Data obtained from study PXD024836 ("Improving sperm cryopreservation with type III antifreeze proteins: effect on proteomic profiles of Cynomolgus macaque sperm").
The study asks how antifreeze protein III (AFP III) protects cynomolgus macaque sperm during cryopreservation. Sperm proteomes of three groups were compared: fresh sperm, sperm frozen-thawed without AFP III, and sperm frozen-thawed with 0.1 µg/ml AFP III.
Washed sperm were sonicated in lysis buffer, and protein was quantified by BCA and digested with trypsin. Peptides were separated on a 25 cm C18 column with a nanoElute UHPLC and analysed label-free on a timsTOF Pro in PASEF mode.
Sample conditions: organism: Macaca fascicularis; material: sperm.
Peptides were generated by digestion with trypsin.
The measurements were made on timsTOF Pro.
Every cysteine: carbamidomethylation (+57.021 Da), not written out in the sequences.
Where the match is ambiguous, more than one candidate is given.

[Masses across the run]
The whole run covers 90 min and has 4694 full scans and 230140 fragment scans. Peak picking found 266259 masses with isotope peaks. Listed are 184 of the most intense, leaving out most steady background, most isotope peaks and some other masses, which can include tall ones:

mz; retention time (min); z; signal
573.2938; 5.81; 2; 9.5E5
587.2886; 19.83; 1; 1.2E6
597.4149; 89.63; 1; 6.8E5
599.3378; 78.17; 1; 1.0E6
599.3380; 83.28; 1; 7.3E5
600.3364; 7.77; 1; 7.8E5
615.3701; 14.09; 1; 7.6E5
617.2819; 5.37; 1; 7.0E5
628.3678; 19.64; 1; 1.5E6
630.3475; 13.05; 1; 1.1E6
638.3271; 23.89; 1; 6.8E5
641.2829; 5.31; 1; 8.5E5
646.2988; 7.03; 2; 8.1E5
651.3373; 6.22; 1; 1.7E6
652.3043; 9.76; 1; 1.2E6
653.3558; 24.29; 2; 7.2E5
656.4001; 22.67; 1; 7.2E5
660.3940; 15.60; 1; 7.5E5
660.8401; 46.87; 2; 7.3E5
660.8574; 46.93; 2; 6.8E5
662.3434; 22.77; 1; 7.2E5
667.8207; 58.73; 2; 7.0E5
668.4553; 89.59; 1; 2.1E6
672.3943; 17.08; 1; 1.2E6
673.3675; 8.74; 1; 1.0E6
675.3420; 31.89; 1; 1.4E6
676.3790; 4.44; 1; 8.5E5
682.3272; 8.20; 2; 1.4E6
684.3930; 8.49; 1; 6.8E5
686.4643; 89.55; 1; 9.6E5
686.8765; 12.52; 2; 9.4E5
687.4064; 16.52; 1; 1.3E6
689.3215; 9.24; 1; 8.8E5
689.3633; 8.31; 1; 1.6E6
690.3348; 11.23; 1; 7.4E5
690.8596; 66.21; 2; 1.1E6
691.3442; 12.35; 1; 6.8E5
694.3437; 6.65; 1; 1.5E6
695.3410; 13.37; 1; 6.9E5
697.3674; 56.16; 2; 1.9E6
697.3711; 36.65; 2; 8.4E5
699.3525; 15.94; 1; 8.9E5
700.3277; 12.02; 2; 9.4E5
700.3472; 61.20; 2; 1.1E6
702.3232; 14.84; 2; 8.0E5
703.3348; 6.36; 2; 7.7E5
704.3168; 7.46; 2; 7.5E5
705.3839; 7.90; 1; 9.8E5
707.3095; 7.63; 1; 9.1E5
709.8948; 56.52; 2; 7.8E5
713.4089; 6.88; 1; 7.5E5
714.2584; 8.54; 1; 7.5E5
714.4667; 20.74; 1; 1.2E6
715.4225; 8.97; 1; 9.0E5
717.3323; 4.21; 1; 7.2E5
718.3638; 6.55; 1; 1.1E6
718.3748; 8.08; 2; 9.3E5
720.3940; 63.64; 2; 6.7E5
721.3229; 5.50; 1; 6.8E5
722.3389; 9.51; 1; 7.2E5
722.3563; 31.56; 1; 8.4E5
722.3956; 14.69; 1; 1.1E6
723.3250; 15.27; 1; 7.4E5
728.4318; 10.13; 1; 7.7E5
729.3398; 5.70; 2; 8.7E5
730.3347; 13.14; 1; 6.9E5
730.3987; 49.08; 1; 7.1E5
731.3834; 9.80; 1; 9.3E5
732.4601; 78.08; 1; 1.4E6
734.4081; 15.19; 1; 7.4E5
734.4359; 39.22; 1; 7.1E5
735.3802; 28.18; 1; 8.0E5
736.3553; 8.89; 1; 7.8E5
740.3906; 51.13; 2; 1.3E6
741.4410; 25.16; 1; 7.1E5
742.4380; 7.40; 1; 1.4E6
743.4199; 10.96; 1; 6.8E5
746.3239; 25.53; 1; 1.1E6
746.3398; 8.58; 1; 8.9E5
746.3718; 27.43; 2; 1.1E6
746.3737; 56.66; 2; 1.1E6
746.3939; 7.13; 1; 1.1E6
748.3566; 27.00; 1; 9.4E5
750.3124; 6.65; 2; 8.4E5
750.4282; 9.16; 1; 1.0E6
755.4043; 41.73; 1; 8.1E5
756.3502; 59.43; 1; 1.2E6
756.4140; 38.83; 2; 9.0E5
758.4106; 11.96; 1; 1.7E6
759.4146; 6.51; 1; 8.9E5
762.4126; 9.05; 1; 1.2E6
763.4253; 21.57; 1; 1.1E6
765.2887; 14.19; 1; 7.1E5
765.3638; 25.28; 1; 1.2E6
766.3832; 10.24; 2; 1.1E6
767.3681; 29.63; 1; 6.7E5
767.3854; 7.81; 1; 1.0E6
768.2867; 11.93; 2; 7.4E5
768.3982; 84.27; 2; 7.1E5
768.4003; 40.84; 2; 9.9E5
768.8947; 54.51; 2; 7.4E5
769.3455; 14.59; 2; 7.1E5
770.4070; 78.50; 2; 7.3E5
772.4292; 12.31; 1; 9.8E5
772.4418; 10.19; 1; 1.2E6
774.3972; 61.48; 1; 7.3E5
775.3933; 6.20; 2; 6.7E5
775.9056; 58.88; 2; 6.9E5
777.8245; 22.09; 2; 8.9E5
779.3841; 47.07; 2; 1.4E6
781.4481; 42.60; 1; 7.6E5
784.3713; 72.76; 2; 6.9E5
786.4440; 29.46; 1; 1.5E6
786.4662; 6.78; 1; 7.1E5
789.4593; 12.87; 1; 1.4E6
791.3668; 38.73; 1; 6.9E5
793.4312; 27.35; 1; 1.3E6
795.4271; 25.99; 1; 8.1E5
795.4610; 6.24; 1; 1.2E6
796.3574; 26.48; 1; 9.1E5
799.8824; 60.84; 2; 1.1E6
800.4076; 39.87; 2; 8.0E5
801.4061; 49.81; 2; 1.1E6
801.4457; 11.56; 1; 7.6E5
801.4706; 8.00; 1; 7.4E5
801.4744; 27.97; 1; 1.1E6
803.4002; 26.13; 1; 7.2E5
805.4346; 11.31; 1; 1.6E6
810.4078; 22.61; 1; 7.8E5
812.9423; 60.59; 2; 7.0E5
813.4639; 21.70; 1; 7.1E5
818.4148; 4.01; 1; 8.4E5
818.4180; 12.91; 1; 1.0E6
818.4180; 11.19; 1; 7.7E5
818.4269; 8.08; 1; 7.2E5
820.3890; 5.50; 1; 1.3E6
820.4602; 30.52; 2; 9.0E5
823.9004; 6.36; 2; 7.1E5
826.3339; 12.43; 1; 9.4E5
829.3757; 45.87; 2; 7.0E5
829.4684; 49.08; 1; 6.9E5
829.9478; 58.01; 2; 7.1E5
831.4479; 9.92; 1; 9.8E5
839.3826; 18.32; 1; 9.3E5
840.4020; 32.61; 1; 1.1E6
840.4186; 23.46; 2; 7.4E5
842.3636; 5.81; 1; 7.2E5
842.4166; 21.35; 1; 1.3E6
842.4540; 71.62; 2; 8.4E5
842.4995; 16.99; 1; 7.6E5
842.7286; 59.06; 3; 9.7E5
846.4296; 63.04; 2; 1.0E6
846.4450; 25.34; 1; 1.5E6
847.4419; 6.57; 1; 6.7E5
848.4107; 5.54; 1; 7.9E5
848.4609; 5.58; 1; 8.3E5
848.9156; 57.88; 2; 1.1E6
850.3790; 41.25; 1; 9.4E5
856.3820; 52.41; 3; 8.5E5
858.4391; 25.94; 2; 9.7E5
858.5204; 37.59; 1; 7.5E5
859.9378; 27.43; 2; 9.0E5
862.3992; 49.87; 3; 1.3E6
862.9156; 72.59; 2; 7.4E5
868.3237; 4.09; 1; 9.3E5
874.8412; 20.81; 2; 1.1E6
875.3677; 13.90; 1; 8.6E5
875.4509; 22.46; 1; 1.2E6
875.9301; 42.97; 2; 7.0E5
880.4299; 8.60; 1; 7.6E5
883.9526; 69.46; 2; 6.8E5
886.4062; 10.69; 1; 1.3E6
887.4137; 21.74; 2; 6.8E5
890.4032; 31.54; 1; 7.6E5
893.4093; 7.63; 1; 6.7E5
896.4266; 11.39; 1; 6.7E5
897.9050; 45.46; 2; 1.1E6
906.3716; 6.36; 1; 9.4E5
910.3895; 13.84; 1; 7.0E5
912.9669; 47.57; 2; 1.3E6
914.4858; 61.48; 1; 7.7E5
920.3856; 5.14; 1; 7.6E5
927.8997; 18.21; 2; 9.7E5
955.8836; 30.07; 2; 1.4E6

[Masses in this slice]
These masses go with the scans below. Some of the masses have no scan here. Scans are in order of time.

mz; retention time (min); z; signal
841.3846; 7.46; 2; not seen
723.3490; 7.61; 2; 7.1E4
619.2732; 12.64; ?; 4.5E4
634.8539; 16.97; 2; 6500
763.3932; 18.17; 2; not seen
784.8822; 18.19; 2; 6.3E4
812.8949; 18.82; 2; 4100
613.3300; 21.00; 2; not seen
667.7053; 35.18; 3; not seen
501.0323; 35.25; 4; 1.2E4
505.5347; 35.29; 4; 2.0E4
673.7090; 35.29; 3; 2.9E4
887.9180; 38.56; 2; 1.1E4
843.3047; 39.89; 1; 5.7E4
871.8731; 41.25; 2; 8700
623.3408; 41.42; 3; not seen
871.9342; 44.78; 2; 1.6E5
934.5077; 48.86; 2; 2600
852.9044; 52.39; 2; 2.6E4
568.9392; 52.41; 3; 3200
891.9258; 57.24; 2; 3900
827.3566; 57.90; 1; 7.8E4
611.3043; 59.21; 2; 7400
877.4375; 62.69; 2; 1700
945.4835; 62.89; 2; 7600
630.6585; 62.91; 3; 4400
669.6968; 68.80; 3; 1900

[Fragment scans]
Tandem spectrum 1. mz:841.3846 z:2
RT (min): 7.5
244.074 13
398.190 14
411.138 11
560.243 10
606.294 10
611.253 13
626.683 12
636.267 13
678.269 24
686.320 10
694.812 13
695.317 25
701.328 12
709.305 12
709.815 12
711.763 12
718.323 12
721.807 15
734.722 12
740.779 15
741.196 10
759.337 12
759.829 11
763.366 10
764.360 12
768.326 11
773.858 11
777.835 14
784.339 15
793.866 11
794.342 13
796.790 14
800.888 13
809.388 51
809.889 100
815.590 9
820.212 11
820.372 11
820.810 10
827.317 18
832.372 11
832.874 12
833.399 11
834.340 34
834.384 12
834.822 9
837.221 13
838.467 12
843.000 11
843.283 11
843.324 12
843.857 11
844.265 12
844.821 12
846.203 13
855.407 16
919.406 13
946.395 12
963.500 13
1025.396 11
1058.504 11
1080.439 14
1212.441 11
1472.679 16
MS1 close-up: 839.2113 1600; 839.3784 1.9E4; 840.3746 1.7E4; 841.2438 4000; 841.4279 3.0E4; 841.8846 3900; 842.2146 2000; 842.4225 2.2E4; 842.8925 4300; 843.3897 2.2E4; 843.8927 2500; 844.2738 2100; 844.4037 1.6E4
Identified fragments: -
Peptide matches: not identified

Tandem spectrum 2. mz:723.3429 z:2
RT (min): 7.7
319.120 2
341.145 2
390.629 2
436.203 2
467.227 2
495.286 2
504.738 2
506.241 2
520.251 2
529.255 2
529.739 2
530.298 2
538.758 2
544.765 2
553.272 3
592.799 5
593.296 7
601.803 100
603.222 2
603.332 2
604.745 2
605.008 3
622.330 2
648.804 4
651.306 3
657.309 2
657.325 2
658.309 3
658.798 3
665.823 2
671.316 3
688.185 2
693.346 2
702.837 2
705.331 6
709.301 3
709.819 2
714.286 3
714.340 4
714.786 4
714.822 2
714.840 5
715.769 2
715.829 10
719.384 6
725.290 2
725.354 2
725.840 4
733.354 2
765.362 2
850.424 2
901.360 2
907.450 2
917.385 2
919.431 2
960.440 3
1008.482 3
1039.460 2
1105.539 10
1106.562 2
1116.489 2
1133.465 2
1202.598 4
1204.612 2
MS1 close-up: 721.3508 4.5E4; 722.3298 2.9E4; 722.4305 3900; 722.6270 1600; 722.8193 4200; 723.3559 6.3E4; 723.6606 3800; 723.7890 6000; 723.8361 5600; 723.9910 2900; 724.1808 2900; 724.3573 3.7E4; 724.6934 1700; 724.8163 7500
Identified fragments: y6 719.384, y7 +M 850.424, y8 +G 907.450, y9 +T 1008.482, y10 +P 1105.539, y10(2+) 553.272, y11 +P 1202.598, y11(2+) 601.803, b3 +NEP 341.145, y10-NH3(2+) 544.765, y11-H2O(2+) 592.799, y11-NH3(2+) 593.296, y12-H2O(2+) 657.325, b7-H2O 709.301, b9-H2O 917.385, precursor-H2O(2+) 714.340, precursor-NH3(2+) 714.840
Peptide matches:
* NEPPTGMHANLHK - moderate

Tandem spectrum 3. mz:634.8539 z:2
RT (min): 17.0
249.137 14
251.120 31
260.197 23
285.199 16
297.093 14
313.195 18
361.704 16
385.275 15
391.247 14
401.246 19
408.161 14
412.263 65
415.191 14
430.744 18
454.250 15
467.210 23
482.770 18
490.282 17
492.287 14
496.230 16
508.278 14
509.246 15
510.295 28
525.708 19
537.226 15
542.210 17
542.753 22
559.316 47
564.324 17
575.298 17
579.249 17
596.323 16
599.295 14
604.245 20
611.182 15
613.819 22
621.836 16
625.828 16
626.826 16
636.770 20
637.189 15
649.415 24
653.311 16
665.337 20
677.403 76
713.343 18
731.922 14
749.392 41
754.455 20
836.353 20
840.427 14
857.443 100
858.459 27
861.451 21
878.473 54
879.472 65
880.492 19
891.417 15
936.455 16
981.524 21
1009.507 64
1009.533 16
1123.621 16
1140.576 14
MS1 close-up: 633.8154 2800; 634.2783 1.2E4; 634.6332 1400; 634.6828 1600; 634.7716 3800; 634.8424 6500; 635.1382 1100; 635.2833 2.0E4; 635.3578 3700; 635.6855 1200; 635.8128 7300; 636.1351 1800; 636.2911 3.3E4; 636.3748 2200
Identified fragments: y2 +LK 260.197, y8 857.443, b3 +RGV 313.195, b4 +V 412.263, b7 +PPA 677.403, b9 +SN 878.473, b10 +M 1009.533, y8-NH3 840.427, b5-NH3 492.287, b9-NH3 861.451, b9-H2O(2+) 430.744, a3 285.199, a10 981.524
Peptide matches:
* RGVVPPASNMLK - strong

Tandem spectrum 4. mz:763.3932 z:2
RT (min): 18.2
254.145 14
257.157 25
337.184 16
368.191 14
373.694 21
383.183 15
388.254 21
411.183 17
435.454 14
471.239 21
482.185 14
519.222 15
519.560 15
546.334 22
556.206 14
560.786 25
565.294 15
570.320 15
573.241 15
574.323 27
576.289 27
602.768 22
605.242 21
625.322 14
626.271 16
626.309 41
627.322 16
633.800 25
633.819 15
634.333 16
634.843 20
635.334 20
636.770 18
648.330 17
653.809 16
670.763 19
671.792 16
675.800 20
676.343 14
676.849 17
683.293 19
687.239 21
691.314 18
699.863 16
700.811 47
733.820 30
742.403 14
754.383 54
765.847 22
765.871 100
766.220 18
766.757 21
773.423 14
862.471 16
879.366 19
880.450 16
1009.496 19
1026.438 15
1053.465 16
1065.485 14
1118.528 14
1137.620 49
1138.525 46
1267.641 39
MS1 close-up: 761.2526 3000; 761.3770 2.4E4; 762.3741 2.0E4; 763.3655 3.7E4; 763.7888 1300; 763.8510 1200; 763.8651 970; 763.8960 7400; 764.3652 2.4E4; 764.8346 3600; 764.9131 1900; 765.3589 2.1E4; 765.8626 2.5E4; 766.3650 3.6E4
Identified fragments: y3 +LQK 388.254, y9 1137.620, b9 1138.525, b10(2+) +L 626.309, y7-H2O 862.471, y10-NH3(2+) 625.322, precursor-H2O(2+) 754.383
Peptide matches:
* MKEEKDYTILQK - moderate

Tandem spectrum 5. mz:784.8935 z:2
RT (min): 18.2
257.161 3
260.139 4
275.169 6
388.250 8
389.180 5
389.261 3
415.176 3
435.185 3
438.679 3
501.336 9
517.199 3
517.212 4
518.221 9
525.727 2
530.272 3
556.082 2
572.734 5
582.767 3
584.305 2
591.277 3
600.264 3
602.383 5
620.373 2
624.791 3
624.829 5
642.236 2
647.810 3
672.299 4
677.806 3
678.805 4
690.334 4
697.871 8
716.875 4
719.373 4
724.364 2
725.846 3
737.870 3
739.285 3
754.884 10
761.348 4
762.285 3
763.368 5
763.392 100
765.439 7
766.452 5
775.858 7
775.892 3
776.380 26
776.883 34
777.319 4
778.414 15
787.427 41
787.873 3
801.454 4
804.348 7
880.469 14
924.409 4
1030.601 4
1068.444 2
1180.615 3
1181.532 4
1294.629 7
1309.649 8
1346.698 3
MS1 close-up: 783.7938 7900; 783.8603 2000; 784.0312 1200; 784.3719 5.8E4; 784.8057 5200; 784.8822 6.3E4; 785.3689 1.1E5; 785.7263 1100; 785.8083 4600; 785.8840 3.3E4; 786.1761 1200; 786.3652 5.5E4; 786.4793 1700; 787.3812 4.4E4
Identified fragments: y2 +QK 275.169, y3 +L 388.250, y4 +I 501.336, y5 +T 602.383, y6 +Y 765.439, y7 +D 880.469, y9 +EK[+43.0058] 1180.615, y10 +E 1309.649, y11(2+) +K 719.373, b2 +MK 260.139, b3 +E 389.180, b4 +E 518.221, b6 +K[+43.0058]D 804.348, b8 +YT 1068.444, b9 +I 1181.532, b9(2+) 591.277, b10 +L 1294.629, b10(2+) 647.810, b5-NH3 672.299, b8-H2O(2+) 525.727, b9-NH3(2+) 582.767, precursor-H2O(2+) 775.892, precursor-NH3(2+) 776.380, precursor-NH3(2+) M+1 776.883
Peptide matches:
* MKEEK[+43.0058]DYTILQK - strong

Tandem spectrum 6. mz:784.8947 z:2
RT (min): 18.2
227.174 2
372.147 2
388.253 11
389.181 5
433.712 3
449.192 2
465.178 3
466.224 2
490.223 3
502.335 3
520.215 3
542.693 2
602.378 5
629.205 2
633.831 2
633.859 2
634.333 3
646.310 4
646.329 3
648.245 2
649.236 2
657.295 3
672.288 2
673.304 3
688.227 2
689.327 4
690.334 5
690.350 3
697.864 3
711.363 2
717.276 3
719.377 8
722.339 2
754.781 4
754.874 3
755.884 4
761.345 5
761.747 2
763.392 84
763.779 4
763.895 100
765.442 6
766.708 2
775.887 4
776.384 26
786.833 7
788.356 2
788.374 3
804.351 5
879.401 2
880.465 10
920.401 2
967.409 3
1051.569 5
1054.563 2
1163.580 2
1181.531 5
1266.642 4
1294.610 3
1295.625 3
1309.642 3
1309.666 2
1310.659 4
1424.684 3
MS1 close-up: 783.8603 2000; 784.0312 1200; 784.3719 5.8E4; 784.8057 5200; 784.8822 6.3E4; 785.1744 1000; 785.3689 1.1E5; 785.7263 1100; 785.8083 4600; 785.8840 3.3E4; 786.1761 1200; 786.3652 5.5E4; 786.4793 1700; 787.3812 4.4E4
Same precursor as scan 5 and at about the same time. Shared peaks include that scan's b9, b10, y3, y5, y6, y7, y10 and y11(2+).
Identified fragments: y3 +LQK 388.253, y5 +TI 602.378, y6 +Y 765.442, y7 +D 880.465, y8 +K[+43.0058] 1051.569, y10 +EE 1309.666, y11(2+) +K 719.377, b3 +MKE 389.181, b5 +EK[+43.0058] 689.327, b6 +D 804.351, b7 +Y 967.409, b9 +TI 1181.531, b10 +L 1294.610, y9-NH3 1163.580, y10-H2O(2+) 646.329, b5-NH3 672.288, precursor-H2O(2+) 775.887, precursor-NH3(2+) 776.384
Peptide matches:
* MKEEK[+43.0058]DYTILQK - strong

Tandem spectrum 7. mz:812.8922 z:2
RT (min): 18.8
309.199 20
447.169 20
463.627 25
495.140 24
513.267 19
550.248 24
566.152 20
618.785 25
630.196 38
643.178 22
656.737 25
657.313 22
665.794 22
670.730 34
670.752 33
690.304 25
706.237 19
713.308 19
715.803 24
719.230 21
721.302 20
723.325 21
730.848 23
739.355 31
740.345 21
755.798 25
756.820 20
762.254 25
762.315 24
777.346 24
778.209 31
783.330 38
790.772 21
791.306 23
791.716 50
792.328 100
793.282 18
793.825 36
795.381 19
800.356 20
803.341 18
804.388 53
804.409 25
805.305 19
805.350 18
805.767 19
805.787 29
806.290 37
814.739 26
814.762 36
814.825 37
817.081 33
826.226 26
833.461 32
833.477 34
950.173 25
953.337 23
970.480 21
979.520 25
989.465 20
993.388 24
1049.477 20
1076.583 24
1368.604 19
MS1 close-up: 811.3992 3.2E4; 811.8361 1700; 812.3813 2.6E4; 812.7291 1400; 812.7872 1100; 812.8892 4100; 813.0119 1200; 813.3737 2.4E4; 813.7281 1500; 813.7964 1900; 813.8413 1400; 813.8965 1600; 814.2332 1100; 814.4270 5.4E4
Identified fragments: -
Peptide matches: no reliable match

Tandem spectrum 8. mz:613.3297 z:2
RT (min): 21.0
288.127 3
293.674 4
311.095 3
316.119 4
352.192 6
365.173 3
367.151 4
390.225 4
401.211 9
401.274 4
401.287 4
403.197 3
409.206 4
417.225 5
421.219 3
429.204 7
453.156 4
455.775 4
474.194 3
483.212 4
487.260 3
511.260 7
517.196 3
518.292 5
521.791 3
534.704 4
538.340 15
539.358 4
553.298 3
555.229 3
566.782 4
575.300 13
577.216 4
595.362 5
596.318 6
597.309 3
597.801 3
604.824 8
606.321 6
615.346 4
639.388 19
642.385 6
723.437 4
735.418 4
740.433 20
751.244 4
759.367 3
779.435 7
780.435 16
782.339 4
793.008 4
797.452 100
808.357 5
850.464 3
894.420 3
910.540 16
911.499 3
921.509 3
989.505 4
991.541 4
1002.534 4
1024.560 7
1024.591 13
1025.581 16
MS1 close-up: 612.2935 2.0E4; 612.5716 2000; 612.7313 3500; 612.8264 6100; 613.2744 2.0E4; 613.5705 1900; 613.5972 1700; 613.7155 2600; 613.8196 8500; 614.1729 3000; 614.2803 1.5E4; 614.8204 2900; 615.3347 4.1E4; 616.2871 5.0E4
Identified fragments: y3 +LLR 401.287, y4 +H 538.340, y5 +T 639.388, y6 +T 740.433, y7 +G 797.452, y8 +L 910.540, y8(2+) 455.775, y9 +N 1024.591, b3 +SNN 316.119, b4 +L 429.204, y7-H2O 779.435, y7-NH3 780.435, y7-H2O(2+) 390.225, b8-NH3 808.357, a3 288.127, a4 401.211, precursor-NH3(2+) 604.824, internal-THL 352.192
Peptide matches:
* SNNLGTTHLLR - very strong

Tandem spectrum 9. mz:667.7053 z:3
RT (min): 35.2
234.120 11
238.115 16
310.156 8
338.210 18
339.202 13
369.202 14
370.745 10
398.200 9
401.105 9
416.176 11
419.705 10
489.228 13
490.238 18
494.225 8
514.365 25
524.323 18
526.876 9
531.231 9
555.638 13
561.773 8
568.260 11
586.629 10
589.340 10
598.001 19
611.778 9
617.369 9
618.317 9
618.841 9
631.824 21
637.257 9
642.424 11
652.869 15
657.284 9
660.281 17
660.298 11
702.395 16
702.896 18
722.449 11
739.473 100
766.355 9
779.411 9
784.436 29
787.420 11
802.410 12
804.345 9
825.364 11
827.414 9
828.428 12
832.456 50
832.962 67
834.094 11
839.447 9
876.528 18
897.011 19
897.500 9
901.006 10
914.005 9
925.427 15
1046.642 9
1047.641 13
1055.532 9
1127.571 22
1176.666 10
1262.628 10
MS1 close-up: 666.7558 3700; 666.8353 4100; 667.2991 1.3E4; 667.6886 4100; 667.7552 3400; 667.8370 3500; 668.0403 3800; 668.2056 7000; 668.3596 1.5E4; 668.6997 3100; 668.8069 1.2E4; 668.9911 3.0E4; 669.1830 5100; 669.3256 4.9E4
Identified fragments: -
Peptide matches: not identified

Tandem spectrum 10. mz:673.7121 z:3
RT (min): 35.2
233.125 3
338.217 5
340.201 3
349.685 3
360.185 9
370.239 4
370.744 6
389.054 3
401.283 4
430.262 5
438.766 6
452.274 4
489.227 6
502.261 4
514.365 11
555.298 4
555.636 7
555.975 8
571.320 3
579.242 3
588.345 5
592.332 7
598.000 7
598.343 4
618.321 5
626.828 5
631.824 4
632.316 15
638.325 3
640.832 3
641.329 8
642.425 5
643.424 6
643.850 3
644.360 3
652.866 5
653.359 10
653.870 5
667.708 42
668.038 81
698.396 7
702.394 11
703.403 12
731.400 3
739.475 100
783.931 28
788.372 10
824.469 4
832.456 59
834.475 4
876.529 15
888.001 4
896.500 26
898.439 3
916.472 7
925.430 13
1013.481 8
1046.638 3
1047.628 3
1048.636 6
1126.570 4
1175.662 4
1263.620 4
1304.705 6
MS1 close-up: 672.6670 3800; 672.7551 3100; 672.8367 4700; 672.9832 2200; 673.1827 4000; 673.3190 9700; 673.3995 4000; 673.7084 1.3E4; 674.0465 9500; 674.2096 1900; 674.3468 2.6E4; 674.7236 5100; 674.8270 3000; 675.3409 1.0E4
Identified fragments: y3 +IIR 401.283, y4 +I 514.365, y5 +Q 642.425, y6 +P 739.475, y6(2+) 370.239, y7 +H 876.529, y7(2+) 438.766, y9 +GL 1046.638, y10 +E 1175.662, y10(2+) 588.345, y11 +E 1304.705, y11(2+) 652.866, y12(2+) +V 702.394, y13(2+) +Y 783.931, y14(2+) +P 832.456, y15(2+) +K 896.500, y15(3+) 598.000, b11(2+) 640.832, y7-NH3(2+) 430.262, y11-H2O(2+) 643.850, y11-NH3(2+) 644.360, y15-NH3(2+) 888.001, b3-H2O 338.217, b5-H2O 598.343, b6-NH3 698.396, b9-NH3 1013.481, b10-NH3 1126.570, b11-NH3 1263.620, b11-H2O(2+) 631.824, b11-NH3(2+) 632.316, precursor-H2O(3+) 667.708, precursor-NH3(3+) 668.038, internal-PYVE 489.227
Peptide matches:
* QVKPYVEEGLHPQIIIR - very strong

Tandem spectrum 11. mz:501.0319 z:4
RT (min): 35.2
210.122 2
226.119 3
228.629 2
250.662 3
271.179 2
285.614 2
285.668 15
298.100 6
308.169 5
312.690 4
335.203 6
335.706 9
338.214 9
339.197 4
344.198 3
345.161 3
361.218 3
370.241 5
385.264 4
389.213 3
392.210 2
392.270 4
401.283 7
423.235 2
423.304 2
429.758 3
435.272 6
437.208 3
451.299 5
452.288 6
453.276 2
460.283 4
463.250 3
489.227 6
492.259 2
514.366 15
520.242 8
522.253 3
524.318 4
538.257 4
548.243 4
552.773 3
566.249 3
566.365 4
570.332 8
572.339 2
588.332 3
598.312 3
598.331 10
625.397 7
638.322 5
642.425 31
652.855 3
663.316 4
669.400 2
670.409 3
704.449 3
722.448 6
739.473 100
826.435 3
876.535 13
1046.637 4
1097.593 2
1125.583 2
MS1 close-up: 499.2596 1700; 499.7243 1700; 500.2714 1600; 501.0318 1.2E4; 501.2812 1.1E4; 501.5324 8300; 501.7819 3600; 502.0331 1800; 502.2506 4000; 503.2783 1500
Identified fragments: y3 +IIR 401.283, y4 +I 514.366, y5 +Q 642.425, y6 +P 739.473, y6(2+) 370.241, y7 +H 876.535, y9 +GL 1046.637, b4 453.276, b7 +YVE[-18.0106] 826.435, b10 +EGL 1125.583, y5-NH3 625.397, y6-NH3 722.448, b2-H2O 210.122, b3-H2O 338.214, b3-NH3 339.197, b4-H2O 435.272, b5-H2O 598.331, a10 1097.593, internal-E[-18.0106]EG 298.100, internal-GLH 308.169, internal-KPY 389.213, internal-EGLH 437.208
Peptide matches:
* QVKPYVE[-18.0106]EGLHPQIIIR - very weak
* QVKPYVEE[-18.0106]GLHPQIIIR - very weak

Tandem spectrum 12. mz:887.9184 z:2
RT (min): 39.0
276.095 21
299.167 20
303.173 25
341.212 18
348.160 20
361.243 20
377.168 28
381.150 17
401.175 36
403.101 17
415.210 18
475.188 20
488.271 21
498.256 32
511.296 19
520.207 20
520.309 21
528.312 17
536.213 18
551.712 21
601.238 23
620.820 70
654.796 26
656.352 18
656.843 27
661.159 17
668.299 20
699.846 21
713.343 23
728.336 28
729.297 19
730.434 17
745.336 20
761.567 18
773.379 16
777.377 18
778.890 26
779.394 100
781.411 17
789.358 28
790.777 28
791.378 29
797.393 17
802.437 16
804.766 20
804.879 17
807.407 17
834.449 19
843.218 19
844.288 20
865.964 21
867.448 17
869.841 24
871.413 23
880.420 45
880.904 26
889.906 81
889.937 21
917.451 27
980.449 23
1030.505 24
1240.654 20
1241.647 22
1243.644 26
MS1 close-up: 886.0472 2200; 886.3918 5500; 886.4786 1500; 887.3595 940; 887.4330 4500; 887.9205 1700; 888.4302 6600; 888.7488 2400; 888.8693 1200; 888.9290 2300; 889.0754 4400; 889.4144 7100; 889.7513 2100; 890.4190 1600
Identified fragments: -
Peptide matches: no reliable match

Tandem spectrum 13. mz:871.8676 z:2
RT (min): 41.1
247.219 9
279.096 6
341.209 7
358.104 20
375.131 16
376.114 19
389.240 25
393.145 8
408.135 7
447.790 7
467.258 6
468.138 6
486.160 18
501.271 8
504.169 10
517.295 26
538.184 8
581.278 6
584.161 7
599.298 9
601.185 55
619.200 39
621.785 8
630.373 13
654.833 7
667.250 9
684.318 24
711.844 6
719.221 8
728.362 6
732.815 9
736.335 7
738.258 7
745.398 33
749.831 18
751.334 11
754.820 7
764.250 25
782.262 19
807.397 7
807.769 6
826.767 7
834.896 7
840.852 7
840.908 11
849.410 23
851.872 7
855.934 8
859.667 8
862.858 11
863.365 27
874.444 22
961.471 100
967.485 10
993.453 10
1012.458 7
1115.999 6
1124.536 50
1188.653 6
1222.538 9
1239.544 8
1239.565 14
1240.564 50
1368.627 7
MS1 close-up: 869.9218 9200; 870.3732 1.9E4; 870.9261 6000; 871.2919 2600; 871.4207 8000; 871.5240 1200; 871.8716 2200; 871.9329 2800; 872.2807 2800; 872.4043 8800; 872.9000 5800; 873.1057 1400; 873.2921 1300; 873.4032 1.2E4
Identified fragments: y3 +EIK 389.240, y4 +Q 517.295, y5 +L 630.373, y6 +D 745.398, y7 +E 874.444, y8 +S 961.471, y9 +Y 1124.536, y10 +D 1239.565, y11(2+) +Q 684.318, y12(2+) +M 749.831, b3 +EDM 376.114, b4 +Q 504.169, b5 +D 619.200, b6 +Y 782.262, y6-NH3 728.362, y10-NH3 1222.538, b3-H2O 358.104, b4-H2O 486.160, b5-H2O 601.185, b6-H2O 764.250, precursor-H2O(2+) 862.858, precursor-NH3(2+) 863.365, internal-DY 279.096, internal-DMQ 375.131
Peptide matches:
* EDMQDYSEDLQEIK - very strong

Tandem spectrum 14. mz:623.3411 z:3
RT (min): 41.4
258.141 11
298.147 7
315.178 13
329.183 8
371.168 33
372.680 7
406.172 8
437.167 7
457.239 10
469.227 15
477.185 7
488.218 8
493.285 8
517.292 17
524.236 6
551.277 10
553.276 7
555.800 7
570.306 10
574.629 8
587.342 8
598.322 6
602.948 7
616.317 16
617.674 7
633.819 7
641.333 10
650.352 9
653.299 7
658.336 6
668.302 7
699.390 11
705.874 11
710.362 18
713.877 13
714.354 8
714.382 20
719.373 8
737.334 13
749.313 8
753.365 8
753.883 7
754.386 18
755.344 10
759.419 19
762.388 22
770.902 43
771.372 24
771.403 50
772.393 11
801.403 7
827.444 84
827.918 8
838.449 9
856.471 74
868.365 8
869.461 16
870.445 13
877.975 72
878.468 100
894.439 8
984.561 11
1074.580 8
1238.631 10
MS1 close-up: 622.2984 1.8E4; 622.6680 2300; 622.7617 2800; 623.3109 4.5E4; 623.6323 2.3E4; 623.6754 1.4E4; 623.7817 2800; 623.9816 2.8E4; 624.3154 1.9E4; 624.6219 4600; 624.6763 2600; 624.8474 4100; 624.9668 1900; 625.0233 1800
Identified fragments: y4 517.292, y6 +IE 759.419, y7 +P 856.471, y8 +K 984.561, y11(2+) +QQW 713.877, y12(2+) +N 770.902, y13(2+) +I 827.444, y14(2+) +T 877.975, y2-NH3 258.141, y7-H2O 838.449, y10-NH3(2+) 641.333, y12-NH3(2+) 762.388, y14-NH3(2+) 869.461, internal-TINQ 457.239, internal-PIEE 469.227, internal-PIEELQ 710.362, y11(2+) M+1 714.382, y12(2+) M+1 771.403
Peptide matches:
* ITINQQWKPIEELQK - very strong

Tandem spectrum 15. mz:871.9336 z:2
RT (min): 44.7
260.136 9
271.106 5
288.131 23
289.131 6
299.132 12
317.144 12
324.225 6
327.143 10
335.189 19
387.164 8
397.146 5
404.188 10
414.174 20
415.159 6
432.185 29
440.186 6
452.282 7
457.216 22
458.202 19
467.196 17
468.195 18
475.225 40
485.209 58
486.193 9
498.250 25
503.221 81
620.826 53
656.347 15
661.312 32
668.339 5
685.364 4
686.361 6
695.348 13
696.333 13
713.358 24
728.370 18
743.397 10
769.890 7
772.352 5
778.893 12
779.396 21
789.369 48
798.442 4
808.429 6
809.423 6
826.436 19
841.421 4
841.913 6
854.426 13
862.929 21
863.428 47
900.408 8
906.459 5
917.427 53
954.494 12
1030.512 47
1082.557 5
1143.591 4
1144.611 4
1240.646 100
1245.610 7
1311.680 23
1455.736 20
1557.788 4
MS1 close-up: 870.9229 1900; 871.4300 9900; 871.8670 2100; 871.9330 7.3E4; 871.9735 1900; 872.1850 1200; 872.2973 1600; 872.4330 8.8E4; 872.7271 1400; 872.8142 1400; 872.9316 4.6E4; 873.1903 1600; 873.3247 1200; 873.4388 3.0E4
Identified fragments: y3 +STK 335.189, y4 +Y 498.250, y5 +Y 661.312, y6 +Q 789.369, y7 +Q 917.427, y8 +L 1030.512, y9 +I 1143.591, y10 +P 1240.646, y10(2+) 620.826, y11 +A 1311.680, y11(2+) 656.347, y13 +GS 1455.736, y13(2+) 728.370, y14(2+) +T 778.893, b2 +WT 288.131, b4 +GS 432.185, b5 +A 503.221, b7 +PI 713.358, b8 +L 826.436, b9 +Q 954.494, b10 +Q 1082.557, b11 +Y 1245.610, y7-NH3 900.408, y14-H2O(2+) 769.890, b3-H2O 327.143, b4-H2O 414.174, b5-H2O 485.209, b7-H2O 695.348, b8-H2O 808.429, a2 260.136, a4 404.188, a5 475.225, a7 685.364, a8 798.442, precursor-H2O(2+) 862.929, internal-TGSA 317.144, internal-PIL 324.225, internal-PILQ 452.282, internal-PILQQY 743.397, y14(2+) M+1 779.396
Peptide matches:
* WTGSAPILQQYYSTK - very strong

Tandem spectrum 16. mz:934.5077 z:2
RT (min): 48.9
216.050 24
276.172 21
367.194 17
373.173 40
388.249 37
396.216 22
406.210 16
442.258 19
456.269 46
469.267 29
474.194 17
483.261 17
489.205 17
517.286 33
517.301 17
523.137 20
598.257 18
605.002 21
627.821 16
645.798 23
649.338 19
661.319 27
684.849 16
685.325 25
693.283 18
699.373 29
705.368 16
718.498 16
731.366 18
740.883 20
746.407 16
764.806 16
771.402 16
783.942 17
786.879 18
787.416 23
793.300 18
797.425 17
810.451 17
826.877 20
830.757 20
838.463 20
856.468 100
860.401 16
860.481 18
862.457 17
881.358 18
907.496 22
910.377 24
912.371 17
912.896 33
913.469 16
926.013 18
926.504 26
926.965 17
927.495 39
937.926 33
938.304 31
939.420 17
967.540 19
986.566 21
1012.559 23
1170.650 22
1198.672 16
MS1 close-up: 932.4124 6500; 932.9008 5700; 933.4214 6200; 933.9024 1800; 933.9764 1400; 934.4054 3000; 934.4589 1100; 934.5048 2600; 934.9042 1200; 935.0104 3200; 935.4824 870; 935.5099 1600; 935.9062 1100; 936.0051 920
Identified fragments: -
Peptide matches: unidentified

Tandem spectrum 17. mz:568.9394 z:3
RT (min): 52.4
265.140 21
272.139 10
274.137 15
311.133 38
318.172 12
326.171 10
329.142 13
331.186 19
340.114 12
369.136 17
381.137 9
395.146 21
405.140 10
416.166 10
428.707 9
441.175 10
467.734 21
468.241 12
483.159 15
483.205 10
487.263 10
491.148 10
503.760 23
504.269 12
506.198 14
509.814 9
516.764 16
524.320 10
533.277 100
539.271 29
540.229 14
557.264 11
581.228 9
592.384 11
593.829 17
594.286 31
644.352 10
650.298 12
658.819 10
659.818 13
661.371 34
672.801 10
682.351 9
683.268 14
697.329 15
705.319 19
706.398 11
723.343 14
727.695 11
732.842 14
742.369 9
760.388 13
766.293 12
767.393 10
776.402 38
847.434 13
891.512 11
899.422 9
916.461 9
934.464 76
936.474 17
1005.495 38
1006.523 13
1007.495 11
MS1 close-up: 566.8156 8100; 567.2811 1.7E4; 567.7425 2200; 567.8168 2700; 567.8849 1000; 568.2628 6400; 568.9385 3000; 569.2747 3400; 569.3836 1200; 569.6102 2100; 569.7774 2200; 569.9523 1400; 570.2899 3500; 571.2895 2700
Identified fragments: y4 533.277, y5 +K 661.371, y5(2+) 331.186, y6 +D 776.402, y7 +A 847.434, y8 +S 934.464, y8(2+) 467.734, y9 +A 1005.495, y8-H2O 916.461, y11-NH3(2+) 594.286, b4-H2O 483.205, internal-EQA-H2O 311.133, internal-EQA 329.142, internal-KPNF 487.263
Peptide matches:
* ELEEQAASADKPNFR - strong

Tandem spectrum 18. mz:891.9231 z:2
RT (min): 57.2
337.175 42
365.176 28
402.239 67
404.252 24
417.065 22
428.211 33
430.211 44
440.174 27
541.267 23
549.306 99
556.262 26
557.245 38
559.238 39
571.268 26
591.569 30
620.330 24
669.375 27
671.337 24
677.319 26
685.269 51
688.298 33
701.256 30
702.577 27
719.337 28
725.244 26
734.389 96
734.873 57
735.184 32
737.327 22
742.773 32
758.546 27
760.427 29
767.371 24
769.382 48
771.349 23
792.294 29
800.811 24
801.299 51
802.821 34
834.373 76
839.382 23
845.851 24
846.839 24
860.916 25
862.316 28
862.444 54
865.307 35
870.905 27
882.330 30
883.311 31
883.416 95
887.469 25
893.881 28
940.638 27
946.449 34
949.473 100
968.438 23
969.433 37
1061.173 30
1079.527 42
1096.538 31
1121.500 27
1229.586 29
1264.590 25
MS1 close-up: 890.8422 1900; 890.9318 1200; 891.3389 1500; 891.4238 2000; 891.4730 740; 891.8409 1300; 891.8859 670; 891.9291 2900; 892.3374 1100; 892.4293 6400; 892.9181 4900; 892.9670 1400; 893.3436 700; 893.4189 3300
Identified fragments: y3 +QVR 402.239, y4 +F 549.306, y6 +NA 734.389, y7 +Q 862.444, y8 +S 949.473, y9 +F 1096.538, y11(2+) +EQ 677.319, y13(2+) +AL 769.382, b4 430.211, b5 +E 559.238, b7 +QF 834.373, y9-NH3 1079.527, precursor-NH3(2+) 883.416, internal-NALE 428.211
Peptide matches:
* MNALEQFSQNAFQVR - very strong

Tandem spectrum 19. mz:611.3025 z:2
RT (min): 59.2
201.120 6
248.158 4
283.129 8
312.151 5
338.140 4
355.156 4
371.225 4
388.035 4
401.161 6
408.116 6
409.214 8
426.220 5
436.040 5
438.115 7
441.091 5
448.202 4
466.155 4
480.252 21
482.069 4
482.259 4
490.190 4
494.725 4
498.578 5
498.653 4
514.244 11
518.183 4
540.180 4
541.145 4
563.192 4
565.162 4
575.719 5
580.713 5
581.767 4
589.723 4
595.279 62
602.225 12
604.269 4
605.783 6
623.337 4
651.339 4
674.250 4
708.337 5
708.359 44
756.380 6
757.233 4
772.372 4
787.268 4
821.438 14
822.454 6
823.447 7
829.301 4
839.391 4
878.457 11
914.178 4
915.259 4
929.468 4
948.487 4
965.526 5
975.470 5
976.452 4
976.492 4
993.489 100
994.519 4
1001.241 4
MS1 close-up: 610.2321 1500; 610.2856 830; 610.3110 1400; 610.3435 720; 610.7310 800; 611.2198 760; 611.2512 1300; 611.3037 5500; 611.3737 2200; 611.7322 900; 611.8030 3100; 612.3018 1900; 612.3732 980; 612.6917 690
Identified fragments: y3 +FSR 409.214, y4 +A 480.252, y5 +D 595.279, y6 +I 708.359, y7 +L 821.438, y8 +G 878.457, y9 +N[+0.9840] 993.489, b4 401.161, b5 +L 514.244, y9-H2O 975.470, y9-NH3 976.452, a2 201.120
Peptide matches:
* DIN[+0.9840]GLIDAFSR - very strong

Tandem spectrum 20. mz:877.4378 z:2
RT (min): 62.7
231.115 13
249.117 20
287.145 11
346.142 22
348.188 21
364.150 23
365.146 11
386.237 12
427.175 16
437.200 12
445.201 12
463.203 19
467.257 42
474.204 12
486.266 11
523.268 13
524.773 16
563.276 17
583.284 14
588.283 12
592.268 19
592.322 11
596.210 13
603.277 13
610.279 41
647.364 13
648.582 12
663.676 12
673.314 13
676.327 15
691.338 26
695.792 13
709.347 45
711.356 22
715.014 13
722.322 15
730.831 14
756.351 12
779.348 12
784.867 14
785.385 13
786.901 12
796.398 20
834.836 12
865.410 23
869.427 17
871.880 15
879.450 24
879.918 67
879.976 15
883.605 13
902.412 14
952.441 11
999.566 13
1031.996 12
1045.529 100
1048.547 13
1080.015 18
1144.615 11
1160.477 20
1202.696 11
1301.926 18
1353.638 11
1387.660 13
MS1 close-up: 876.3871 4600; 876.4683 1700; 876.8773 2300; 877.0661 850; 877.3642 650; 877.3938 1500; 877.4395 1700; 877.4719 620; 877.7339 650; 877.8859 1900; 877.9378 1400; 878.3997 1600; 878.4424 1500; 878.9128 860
Identified fragments: y10 1045.529, y10(2+) 523.268, y11 +V 1144.615, b3 +FDT 364.150, b5 +FV 610.279, b6 +V 709.347, b3-H2O 346.142, b5-H2O 592.268, b6-H2O 691.338, internal-TFV 348.188
Peptide matches:
* FDTFVVPCVVASGDIK - weak

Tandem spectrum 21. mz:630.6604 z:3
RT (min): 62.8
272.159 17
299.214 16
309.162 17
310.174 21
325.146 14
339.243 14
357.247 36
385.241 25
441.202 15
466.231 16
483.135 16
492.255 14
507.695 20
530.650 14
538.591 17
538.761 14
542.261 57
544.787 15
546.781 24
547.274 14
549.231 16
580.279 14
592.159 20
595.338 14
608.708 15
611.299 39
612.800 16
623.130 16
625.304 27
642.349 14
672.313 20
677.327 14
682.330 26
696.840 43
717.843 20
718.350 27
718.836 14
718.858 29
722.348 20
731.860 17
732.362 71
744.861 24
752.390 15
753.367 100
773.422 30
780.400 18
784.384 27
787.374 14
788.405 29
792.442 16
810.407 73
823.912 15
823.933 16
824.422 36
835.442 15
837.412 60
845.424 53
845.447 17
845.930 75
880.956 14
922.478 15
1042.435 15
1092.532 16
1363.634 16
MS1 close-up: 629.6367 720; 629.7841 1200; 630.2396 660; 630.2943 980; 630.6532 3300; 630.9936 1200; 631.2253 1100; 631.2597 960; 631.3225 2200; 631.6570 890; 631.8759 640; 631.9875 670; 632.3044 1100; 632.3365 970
Identified fragments: y2 +YK 310.174, y4 +TM 542.261, y6 +LE 784.384, y8 +HK[+43.0058] 1092.532, y8(2+) 546.781, y9(2+) +E 611.299, y11 +AA 1363.634, y11(2+) 682.330, y12(2+) +A 717.843, y13(2+) +A 753.367, y15(2+) +AL 845.424, b3 +SLA 272.159, b4 +L 385.241, y13-NH3(2+) 744.861, b11-H2O(2+) 544.787, a4 357.247, y12(2+) M+1 718.350, y12(2+) M+2 718.858, y15(2+) M+1 845.930
Peptide matches:
* SLALAAAAEHK[+43.0058]LETMYK - strong

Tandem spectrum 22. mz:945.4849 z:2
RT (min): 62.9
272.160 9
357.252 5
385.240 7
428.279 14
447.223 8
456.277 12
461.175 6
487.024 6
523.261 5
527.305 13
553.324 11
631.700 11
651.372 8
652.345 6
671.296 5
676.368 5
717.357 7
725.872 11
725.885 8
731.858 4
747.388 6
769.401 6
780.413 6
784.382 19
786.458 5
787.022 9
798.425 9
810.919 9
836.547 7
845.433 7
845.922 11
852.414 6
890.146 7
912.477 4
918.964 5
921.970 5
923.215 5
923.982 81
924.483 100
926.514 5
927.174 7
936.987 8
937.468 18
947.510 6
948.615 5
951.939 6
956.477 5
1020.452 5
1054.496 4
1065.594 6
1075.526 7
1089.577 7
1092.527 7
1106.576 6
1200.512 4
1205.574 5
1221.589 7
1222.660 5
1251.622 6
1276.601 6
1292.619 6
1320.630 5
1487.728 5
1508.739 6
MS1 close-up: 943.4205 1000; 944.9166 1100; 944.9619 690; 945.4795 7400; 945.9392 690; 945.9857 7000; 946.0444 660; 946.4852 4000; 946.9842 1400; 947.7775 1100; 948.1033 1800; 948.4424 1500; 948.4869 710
Same neutral mass as scan 21, in a different charge state and at about the same time. The peaks in common include that scan's b3, b4, y6, y8 and y15(2+).
Identified fragments: y5 671.296, y6 +L 784.382, y8 +HK[+43.0058] 1092.527, y9 +E 1221.589, y10 +A 1292.619, y15(2+) 845.433, b3 +SLA 272.160, b4 +L 385.240, b5 +A 456.277, b6 +A 527.305, b9 +AAE 798.425, b11 +HK[+43.0058] 1106.576, y7-H2O 937.468, y8-NH3 1075.526, y13-H2O 1487.728, b8-H2O 651.372, b9-H2O 780.413, b11-NH3 1089.577, precursor-NH3(2+) 936.987
Peptide matches:
* SLALAAAAEHK[+43.0058]LETMYK - weak

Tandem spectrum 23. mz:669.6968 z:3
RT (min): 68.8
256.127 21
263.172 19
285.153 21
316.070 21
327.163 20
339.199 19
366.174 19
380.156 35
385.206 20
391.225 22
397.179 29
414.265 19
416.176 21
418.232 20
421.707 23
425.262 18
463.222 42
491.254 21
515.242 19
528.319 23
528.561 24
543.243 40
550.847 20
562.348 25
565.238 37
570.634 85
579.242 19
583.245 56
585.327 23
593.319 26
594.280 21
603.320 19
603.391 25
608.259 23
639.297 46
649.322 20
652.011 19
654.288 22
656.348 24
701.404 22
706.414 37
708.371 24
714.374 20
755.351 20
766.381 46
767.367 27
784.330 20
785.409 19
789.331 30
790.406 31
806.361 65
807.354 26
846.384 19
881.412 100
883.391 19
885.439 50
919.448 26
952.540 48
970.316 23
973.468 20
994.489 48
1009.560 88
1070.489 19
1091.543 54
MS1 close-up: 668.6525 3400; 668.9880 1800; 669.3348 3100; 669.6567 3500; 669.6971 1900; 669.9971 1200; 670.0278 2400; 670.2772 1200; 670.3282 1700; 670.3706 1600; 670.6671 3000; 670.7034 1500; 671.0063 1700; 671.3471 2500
Identified fragments: y5 593.319, y6 +L 706.414, y8 +FV 952.540, y9 +G 1009.560, b5 543.243, b6 +L 656.348, b8 +QT 885.439, b4-H2O 397.179, b6-NH3 639.297, b7-H2O 766.381, b7-NH3 767.367
Peptide matches:
* QQGTQLQTIGFVLYSVPK - strong

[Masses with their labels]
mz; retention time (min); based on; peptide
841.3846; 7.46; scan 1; no label
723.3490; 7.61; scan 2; NEPPTGMHANLHK (uncertain)
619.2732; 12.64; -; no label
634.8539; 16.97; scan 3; RGVVPPASNMLK
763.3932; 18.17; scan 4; MKEEKDYTILQK (uncertain)
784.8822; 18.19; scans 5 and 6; MKEEK[+43.0058]DYTILQK
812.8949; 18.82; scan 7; no label
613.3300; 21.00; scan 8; SNNLGTTHLLR
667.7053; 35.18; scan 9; no label
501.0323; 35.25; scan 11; QVKPYVE[-18.0106]EGLHPQIIIR (only a guess)
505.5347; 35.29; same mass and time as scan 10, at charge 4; QVKPYVEEGLHPQIIIR
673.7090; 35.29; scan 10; QVKPYVEEGLHPQIIIR
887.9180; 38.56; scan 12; no label
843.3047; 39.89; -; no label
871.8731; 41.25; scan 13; EDMQDYSEDLQEIK
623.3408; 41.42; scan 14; ITINQQWKPIEELQK
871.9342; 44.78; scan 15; WTGSAPILQQYYSTK
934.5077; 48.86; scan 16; no label
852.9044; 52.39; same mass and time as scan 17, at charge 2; ELEEQAASADKPNFR
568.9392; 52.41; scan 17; ELEEQAASADKPNFR
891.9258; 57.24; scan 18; MNALEQFSQNAFQVR
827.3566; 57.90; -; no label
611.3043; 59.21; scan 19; DIN[+0.9840]GLIDAFSR
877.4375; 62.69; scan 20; FDTFVVPCVVASGDIK (uncertain)
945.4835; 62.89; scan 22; SLALAAAAEHK[+43.0058]LETMYK (uncertain)
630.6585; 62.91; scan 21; SLALAAAAEHK[+43.0058]LETMYK
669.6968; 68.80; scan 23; QQGTQLQTIGFVLYSVPK